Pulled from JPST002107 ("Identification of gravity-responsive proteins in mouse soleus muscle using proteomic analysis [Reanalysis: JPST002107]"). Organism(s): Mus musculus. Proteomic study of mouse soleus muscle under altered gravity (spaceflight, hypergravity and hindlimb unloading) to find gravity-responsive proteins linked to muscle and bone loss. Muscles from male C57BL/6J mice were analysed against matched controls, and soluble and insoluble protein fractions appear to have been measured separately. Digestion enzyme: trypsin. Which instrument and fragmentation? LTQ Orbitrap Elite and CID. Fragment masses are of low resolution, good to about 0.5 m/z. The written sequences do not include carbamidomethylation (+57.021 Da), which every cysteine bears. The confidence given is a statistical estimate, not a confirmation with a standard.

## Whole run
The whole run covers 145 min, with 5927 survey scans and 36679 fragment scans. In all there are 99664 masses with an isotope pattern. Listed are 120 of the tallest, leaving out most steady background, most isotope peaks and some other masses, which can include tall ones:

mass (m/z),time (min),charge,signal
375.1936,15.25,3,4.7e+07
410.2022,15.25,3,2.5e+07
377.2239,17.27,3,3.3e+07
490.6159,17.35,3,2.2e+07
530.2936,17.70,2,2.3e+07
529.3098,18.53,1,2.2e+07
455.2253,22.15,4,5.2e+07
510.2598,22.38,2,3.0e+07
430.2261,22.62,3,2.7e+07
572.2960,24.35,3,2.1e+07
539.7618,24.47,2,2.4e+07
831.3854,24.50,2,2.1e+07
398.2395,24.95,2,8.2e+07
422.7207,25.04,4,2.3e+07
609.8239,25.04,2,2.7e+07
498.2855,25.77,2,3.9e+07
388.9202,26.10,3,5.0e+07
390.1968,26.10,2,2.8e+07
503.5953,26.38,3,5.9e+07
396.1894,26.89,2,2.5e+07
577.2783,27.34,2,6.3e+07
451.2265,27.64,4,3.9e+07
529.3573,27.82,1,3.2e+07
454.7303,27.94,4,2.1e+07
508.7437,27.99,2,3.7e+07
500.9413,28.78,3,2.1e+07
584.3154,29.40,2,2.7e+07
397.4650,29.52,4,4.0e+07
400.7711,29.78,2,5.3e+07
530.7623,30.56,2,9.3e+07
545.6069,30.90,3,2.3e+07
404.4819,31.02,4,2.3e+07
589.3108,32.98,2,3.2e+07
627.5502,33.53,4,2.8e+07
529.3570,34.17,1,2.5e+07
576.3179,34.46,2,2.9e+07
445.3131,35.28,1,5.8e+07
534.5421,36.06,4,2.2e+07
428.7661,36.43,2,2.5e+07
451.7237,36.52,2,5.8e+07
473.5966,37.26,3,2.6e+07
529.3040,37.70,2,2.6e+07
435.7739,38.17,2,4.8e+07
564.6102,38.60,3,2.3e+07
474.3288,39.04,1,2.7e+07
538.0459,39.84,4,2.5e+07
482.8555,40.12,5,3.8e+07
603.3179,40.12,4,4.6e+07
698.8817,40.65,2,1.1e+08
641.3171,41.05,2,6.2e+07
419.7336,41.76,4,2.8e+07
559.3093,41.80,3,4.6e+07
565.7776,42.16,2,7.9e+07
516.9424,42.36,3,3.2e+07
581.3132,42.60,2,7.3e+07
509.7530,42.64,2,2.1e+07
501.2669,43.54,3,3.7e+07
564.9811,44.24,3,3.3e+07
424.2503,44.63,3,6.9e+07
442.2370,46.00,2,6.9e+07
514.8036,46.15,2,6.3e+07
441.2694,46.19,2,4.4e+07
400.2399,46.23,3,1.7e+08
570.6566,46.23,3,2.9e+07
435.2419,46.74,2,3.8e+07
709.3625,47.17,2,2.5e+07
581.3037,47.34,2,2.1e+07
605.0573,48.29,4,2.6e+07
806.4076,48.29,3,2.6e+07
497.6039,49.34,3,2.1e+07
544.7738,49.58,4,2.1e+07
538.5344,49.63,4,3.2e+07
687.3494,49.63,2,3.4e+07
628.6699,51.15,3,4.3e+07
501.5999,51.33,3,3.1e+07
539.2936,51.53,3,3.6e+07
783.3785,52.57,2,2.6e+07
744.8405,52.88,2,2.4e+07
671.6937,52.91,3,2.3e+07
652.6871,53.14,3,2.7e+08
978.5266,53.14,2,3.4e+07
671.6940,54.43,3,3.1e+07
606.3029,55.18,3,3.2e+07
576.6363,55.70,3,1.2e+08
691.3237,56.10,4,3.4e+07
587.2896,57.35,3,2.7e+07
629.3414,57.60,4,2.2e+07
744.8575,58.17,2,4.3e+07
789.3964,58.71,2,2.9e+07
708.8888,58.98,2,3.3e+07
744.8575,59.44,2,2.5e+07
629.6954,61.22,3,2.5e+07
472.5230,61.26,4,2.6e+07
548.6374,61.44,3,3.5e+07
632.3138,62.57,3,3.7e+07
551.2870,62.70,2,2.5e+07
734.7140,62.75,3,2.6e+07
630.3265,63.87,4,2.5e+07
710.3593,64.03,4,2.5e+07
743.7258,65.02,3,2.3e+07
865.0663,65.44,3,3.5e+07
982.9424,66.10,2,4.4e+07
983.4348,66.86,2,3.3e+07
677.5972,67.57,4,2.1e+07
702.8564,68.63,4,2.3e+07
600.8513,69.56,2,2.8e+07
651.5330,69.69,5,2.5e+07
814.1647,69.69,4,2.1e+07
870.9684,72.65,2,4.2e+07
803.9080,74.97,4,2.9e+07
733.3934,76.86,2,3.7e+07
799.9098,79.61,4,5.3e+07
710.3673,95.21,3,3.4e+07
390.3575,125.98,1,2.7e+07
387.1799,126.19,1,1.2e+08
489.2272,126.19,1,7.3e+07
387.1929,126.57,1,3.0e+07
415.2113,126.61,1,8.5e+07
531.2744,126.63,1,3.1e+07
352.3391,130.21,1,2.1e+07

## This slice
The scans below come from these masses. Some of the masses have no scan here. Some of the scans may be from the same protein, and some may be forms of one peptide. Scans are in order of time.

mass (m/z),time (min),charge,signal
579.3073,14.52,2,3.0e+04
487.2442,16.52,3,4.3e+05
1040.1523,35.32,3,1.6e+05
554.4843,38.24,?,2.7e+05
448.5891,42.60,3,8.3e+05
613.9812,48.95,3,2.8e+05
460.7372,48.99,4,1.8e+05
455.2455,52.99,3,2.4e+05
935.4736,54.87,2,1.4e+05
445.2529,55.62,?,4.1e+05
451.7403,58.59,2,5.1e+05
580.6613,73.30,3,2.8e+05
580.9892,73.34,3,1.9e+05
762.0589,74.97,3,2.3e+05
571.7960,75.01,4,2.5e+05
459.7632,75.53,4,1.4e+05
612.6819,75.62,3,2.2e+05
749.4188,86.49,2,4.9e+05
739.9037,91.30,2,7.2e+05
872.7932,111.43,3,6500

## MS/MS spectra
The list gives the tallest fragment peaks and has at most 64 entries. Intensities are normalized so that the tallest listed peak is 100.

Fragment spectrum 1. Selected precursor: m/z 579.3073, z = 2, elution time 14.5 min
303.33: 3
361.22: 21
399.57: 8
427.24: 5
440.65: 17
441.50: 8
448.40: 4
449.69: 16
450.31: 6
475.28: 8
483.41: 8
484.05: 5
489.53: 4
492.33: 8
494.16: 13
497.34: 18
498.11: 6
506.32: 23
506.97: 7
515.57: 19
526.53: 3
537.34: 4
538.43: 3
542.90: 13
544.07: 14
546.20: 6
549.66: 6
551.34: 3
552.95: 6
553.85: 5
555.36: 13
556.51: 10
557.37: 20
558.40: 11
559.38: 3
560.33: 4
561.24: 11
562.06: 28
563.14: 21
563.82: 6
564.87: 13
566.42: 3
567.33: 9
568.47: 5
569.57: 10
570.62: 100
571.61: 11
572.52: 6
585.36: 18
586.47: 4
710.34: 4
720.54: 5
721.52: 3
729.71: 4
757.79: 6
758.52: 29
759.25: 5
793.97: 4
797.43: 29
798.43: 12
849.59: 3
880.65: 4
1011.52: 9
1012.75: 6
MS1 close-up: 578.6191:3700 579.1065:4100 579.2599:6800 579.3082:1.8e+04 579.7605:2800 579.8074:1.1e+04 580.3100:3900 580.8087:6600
Explained peaks:
361.22	y3
710.34	y6
448.40	b3
585.36	b4
797.43	b6
1011.52	b8
506.32	b8^2
555.36	y5-18
567.33	b4-18
557.37	a4
570.62	precursor-18^2
586.47	b4 13C
798.43	b6 13C
Peptide call: YRQHPDTLK
Reliability: 0.45
Runners-up: YRQHPDTIK (prob. 0.45)
Protein: Nebulin (Neb, A0A571BF46)

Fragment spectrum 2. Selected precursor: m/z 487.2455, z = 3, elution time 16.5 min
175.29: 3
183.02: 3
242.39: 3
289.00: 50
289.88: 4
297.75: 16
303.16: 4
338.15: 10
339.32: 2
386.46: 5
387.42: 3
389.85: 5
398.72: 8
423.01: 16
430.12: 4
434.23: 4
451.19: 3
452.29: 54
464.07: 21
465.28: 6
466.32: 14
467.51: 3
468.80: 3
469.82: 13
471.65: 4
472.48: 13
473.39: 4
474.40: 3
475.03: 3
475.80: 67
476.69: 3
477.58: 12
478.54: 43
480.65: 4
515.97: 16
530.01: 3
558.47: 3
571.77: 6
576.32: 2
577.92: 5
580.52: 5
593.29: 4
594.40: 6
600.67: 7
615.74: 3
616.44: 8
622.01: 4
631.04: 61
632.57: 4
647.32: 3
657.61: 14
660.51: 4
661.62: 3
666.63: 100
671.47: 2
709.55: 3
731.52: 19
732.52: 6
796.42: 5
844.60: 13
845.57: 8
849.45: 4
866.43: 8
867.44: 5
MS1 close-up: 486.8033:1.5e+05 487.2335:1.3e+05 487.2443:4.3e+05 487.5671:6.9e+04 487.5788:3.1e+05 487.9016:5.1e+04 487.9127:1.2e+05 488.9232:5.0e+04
Explained peaks:
175.29	y1
338.15	y2
466.32	y3
594.40	y4
709.55	y5
796.42	y6
398.72	y6^2
515.97	y8^2
631.04	y10^2
666.63	y11^2
430.12	b4
593.29	b5
866.43	b8
657.61	y11-18^2
467.51	y3 13C
Peptide call: KATEYASDQKYR
Reliability: 0.99
Runners-up: nothing close
Protein: Nebulin (Neb, A0A571BF46)

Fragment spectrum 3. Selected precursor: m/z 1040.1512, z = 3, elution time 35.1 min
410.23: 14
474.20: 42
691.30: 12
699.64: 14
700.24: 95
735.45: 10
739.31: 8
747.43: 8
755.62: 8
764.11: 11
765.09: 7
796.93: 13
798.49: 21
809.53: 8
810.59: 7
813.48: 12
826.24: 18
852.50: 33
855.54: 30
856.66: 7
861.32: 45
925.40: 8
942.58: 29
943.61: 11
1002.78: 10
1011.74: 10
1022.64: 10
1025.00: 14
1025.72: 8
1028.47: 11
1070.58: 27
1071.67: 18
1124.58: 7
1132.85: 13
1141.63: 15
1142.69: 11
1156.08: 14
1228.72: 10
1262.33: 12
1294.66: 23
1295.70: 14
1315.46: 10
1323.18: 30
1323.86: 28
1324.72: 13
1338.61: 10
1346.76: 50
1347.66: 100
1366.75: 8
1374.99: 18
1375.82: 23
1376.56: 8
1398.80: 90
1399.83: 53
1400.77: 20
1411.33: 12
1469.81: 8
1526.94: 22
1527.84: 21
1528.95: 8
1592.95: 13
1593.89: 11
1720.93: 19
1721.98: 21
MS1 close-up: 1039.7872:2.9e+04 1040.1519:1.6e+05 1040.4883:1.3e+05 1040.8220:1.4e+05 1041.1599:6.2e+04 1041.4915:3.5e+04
Explained peaks: nothing assigned
Peptide call: no confident match

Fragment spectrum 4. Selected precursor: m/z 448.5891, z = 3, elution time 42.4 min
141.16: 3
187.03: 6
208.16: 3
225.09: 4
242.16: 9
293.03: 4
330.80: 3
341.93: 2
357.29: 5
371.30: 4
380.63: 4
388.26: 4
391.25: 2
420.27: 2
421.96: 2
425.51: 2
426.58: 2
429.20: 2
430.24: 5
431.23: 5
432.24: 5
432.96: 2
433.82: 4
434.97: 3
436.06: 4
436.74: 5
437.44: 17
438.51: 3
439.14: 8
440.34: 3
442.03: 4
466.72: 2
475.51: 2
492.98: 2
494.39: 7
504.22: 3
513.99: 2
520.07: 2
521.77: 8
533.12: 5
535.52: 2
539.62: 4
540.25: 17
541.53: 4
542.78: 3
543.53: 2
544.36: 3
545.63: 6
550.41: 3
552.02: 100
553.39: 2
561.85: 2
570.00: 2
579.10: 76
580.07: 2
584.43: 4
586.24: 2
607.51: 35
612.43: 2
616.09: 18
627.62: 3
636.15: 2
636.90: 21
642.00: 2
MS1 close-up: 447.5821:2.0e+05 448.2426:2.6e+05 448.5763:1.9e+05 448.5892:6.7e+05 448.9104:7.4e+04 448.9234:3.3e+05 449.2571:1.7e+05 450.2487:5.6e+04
Explained peaks:
552.02	y9^2
616.09	y10^2
242.16	b2
357.29	b3
Peptide call: LQDLVDKLQTK[+43.0058]
Reliability: 0.70
Runners-up: nothing close
Protein: Myosin-4 (Myh4, Q5SX39), if the peptide is right

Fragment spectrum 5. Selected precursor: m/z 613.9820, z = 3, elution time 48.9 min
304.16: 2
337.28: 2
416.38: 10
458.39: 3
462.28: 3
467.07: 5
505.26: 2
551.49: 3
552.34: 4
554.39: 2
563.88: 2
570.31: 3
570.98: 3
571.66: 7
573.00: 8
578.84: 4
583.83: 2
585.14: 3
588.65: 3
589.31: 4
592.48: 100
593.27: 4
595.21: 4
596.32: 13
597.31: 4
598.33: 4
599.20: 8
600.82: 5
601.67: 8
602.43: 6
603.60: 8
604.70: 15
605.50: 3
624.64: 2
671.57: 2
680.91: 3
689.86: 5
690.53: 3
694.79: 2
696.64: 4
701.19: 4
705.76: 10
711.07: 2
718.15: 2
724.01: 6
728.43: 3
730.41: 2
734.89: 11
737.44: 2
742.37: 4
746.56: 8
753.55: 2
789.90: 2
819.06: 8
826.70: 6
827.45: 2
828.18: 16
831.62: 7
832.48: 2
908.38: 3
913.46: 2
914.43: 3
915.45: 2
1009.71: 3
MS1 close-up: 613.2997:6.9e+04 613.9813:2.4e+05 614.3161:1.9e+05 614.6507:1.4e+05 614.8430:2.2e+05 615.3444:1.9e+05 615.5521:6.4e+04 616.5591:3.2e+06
Explained peaks:
416.38	y7^2
689.86	y12^2
746.56	y13^2
828.18	y14^2
462.28	b4
908.38	b8
819.06	y14-18^2
592.48	b5-17
Peptide call: GKYIFSPDTPYISHSK
Reliability: 0.99
Runners-up: nothing close
Protein: Nebulin (Neb, A0A571BF46)

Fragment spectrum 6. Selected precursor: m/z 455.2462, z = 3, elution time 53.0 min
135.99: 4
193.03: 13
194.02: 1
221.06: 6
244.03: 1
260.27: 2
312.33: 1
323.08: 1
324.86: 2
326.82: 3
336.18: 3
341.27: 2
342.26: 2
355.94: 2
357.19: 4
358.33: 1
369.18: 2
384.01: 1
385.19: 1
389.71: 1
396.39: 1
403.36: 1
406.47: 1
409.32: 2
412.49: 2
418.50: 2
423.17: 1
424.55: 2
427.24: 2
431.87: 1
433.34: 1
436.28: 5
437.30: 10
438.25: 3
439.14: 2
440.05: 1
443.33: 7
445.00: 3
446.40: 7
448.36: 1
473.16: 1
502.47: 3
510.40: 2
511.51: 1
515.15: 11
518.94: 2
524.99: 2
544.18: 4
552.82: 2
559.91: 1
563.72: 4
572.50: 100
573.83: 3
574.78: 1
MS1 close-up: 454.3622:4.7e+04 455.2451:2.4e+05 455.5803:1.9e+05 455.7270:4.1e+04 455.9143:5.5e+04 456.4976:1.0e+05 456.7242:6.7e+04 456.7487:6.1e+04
Explained peaks:
260.27	y2
502.47	y4
515.15	y9^2
572.50	y10^2
221.06	b2
336.18	b3
193.03	a2
135.99	immonium Y
Peptide call: GYDLRADAIEIK
Reliability: 0.99
Runners-up: nothing close
Protein: Nebulin (Neb, A0A571BF46)

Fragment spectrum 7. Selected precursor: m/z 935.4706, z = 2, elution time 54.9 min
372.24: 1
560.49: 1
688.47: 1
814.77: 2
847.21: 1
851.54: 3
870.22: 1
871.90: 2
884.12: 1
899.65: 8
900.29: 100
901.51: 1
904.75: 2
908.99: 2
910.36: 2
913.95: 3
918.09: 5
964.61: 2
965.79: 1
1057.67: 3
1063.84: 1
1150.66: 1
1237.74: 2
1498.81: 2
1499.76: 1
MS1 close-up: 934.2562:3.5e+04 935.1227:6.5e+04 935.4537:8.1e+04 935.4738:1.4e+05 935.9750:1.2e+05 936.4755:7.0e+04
Explained peaks:
688.47	y6
851.54	y7
964.61	y8
1237.74	y11
814.77	y14^2
372.24	b3
965.79	y8 13C
Peptide call: NQENFSSVLYKENLGK
Reliability: 0.90
Runners-up: nothing close
Protein: Nebulin (Neb, A0A571BF46)

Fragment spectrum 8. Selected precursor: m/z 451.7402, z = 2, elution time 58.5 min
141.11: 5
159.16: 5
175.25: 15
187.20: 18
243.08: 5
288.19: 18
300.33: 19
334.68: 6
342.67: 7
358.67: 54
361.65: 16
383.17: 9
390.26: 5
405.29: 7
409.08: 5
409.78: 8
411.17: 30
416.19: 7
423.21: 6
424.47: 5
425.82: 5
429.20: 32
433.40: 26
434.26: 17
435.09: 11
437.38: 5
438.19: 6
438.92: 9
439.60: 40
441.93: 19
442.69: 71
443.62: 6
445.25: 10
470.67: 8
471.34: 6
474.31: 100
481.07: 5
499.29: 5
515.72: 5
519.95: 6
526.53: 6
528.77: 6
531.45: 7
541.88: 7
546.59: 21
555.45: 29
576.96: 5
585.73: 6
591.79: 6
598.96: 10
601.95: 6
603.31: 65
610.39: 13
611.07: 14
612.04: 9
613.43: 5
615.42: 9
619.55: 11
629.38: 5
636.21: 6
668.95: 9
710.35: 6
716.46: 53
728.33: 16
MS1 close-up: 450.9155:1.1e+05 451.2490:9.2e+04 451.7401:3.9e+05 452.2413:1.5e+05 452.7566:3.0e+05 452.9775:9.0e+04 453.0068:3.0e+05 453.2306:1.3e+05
Explained peaks:
175.25	y1
288.19	y2
474.31	y3
603.31	y4
716.46	y5
358.67	y5^2
187.20	b2
300.33	b3
429.20	b4
615.42	b5
728.33	b6
411.17	b4-18
710.35	b6-18
442.69	precursor-18^2
Peptide call: ADLEWLR
Reliability: 0.99
Runners-up: nothing close
Protein: Nebulin (Neb, A0A571BF46)

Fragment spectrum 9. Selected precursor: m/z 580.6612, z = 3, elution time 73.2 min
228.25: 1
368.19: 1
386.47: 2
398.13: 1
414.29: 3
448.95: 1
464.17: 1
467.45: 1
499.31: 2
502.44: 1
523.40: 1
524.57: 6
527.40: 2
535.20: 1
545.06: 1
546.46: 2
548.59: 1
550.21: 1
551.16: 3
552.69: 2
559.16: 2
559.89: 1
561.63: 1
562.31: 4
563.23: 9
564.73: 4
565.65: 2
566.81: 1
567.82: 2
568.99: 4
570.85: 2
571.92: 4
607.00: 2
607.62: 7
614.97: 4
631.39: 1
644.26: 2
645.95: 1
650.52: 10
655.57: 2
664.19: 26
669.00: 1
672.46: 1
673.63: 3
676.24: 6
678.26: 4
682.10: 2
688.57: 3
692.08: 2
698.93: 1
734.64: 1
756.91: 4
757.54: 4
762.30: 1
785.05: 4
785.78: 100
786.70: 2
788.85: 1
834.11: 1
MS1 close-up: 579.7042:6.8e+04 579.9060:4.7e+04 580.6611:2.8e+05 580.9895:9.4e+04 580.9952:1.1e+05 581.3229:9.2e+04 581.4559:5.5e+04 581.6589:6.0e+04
Explained peaks:
607.62	y11^2
664.19	y12^2
756.91	y13^2
785.78	y14^2
414.29	b4
Peptide call: GIGWIPIGSLDQEKVK
Reliability: 0.90
Runners-up: nothing close
Protein: Nebulin (Neb, A0A571BF46)

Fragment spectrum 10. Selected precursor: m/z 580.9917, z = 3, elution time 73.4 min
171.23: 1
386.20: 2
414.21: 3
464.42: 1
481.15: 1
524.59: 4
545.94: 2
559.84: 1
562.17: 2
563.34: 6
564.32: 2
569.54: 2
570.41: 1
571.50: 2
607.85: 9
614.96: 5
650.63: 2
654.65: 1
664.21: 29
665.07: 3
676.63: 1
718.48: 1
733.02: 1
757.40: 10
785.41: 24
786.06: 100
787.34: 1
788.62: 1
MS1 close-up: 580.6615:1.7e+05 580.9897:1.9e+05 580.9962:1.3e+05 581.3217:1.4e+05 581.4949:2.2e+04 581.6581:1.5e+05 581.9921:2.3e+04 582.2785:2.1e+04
Compared with scan 9, this peptide measures about 0.99 Da heavier. Recurring here: scan 9's b4, y11^2, y12^2, y13^2 and y14^2.
Explained peaks:
607.85	y11^2
664.21	y12^2
757.40	y13^2
786.06	y14^2
524.59	y14^3
562.17	y15^3
414.21	b4
386.20	a4
Peptide call: GIGWIPIGSLDQ[+0.9840]EKVK
Reliability: 0.75
Runners-up: nothing close
Protein: Nebulin (Neb, A0A571BF46), if the peptide is right

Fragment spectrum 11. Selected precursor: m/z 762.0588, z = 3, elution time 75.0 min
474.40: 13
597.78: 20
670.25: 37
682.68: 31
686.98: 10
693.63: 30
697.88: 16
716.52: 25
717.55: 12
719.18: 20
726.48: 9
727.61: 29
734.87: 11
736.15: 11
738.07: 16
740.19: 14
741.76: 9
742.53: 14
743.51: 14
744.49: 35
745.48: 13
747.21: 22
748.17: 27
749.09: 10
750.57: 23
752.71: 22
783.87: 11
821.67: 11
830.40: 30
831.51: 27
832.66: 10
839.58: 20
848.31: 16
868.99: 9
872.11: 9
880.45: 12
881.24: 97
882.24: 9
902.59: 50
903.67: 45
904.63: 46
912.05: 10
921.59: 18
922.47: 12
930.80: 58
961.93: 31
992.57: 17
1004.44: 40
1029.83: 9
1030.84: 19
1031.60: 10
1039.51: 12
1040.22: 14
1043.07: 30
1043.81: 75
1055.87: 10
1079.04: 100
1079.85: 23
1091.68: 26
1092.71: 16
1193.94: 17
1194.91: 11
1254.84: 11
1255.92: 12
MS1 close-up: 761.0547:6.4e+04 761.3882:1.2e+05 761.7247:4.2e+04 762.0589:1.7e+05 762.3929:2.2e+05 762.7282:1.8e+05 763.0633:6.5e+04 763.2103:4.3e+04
Explained peaks:
474.40	y3
716.52	y5
902.59	y7
1030.84	y8
682.68	y11^2
740.19	y12^2
783.87	y13^2
961.93	y16^2
1043.07	y17^2
1079.04	y18^2
921.59	b8
992.57	b9
1091.68	b10
1254.84	b11
727.61	b13^2
1055.87	b18^2
717.55	y5 13C
922.47	b8 13C
1092.71	b10 13C
Peptide call: KAYDLQSDAVYKADLEWLR
Reliability: 0.99
Runners-up: nothing close
Protein: Nebulin (Neb, A0A571BF46)

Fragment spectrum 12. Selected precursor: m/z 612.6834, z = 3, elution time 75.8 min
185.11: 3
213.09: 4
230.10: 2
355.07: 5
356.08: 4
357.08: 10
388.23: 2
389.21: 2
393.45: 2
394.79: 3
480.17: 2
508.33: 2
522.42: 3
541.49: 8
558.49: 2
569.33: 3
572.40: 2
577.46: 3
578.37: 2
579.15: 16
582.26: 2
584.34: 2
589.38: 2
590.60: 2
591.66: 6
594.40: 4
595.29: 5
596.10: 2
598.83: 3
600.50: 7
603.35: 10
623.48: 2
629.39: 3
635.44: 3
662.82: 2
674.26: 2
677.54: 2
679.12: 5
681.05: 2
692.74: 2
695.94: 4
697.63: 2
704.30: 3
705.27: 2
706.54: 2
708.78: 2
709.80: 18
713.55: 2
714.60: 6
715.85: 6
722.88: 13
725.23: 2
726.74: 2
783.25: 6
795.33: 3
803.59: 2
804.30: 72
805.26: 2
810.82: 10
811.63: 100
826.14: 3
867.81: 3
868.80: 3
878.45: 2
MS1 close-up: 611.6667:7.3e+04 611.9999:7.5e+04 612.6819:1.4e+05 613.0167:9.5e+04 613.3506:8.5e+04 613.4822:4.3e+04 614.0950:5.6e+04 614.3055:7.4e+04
Explained peaks:
558.49	y5
714.60	y7
635.44	y12^2
679.12	y13^2
722.88	y14^2
804.30	y15^2
579.15	y16^3
878.45	b8
541.49	y5-17
213.09	b2-17
Peptide call: TKYSSPVDMLGVVLAKK
Reliability: 0.99
Runners-up: nothing close
Protein: Nebulin (Neb, A0A571BF46)

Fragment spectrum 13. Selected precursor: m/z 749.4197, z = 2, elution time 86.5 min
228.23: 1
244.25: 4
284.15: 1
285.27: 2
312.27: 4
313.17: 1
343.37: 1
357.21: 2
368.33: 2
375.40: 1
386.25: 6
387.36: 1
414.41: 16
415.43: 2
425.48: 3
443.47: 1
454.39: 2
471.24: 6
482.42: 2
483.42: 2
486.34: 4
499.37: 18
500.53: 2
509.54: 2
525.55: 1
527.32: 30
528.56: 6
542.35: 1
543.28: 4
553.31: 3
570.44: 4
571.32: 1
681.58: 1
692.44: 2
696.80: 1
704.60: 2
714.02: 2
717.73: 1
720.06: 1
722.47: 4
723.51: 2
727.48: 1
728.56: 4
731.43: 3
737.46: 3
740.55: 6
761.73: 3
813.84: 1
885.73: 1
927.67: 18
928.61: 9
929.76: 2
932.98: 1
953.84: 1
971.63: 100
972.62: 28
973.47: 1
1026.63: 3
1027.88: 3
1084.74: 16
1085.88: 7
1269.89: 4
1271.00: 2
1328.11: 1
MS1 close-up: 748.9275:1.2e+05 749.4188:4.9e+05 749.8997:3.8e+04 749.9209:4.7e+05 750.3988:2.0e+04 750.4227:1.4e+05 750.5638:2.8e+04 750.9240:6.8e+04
Explained peaks:
704.60	y6
971.63	y9
1084.74	y10
414.41	b4
527.32	b5
737.46	b7
357.21	y3-18
509.54	b5-18
386.25	a4
499.37	a5
740.55	precursor-18^2
415.43	b4 13C
972.62	y9 13C
1085.88	y10 13C
Peptide call: GIGWIPIGSLEVEK
Reliability: 0.99
Runners-up: nothing close
Protein: Nebulin (Neb, A0A571BF46)

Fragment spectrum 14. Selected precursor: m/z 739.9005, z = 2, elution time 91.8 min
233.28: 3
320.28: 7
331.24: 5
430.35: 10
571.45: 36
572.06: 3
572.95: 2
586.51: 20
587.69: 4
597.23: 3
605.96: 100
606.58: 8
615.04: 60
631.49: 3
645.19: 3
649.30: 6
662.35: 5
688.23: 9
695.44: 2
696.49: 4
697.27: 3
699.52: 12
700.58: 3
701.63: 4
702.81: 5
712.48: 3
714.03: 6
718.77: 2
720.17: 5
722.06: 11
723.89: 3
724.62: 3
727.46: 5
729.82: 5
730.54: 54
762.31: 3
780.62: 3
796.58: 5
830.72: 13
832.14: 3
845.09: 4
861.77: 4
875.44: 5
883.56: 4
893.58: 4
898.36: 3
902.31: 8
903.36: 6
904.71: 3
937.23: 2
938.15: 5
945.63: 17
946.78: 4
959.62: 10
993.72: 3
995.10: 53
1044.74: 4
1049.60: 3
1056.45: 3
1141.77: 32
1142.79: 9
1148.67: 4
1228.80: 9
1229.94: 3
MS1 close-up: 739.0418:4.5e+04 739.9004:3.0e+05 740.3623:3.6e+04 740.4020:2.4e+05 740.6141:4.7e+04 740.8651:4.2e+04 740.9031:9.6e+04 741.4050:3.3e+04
Explained peaks:
331.24	y3
430.35	y4
586.51	y6
699.52	y7
830.72	y8
945.63	y9
1044.74	y10
1141.77	y11
571.45	y11^2
1228.80	y12
615.04	y12^2
649.30	b6
893.58	b8
1049.60	b10
1148.67	b11
605.96	y12-18^2
233.28	b2-18
320.28	b3-18
762.31	b7-18
875.44	b8-18
730.54	precursor-18^2
587.69	y6 13C
700.58	y7 13C
946.78	y9 13C
1142.79	y11 13C
1229.94	y12 13C
Peptide call: YSSPVDMLGVVLAK
Reliability: 0.99
Runners-up: nothing close
Protein: Nebulin (Neb, A0A571BF46)

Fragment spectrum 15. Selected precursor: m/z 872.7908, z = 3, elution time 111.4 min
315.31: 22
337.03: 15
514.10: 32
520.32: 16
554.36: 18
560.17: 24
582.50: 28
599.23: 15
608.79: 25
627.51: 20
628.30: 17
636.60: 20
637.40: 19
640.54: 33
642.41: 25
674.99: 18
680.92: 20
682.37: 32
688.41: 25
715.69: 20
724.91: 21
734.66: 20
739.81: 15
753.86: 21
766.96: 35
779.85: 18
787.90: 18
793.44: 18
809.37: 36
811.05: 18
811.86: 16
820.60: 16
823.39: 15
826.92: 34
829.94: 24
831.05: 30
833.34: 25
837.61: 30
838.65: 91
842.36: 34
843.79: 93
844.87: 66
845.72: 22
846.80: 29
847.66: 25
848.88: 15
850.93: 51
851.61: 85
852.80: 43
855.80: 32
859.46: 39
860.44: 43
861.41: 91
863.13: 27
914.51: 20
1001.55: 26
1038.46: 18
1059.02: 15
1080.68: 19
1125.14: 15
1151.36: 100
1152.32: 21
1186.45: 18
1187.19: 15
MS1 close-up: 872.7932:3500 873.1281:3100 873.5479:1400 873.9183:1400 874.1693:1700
Explained peaks: nothing assigned
Peptide call: not identified

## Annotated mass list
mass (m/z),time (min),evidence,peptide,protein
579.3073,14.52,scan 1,YRQHPDTLK (I or L uncertain),Neb
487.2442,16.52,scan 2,KATEYASDQKYR,Neb
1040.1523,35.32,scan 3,unknown,-
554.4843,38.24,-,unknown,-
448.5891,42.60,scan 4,LQDLVDKLQTK[+43.0058] (uncertain),"Myh4, if the peptide is right"
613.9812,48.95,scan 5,GKYIFSPDTPYISHSK,Neb
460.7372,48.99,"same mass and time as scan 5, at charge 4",GKYIFSPDTPYISHSK,Neb
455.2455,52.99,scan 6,GYDLRADAIEIK,Neb
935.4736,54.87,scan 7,NQENFSSVLYKENLGK,Neb
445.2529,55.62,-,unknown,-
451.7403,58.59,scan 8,ADLEWLR,Neb
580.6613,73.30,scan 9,GIGWIPIGSLDQEKVK,Neb
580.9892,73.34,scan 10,GIGWIPIGSLDQ[+0.9840]EKVK (uncertain),"Neb, if the peptide is right"
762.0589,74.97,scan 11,KAYDLQSDAVYKADLEWLR,Neb
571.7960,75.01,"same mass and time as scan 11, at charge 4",KAYDLQSDAVYKADLEWLR,Neb
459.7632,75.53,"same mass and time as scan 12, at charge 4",TKYSSPVDMLGVVLAKK,Neb
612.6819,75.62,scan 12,TKYSSPVDMLGVVLAKK,Neb
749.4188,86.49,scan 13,GIGWIPIGSLEVEK,Neb
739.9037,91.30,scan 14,YSSPVDMLGVVLAK,Neb
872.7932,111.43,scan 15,unknown,-

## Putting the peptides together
- Scans 1, 2, 5, 6, 7, 8, 9, 11, 12, 13 and 14: 11 peptides of Nebulin (Neb, A0A571BF46). These scans cover residues 979-987, 1197-1212, 1441-1454, 2189-2200, 2593-2609, 3855-3873, 4222-4233, 5157-5172 and 7024-7039 of its 7488 residues. Scan 10 may belong here too.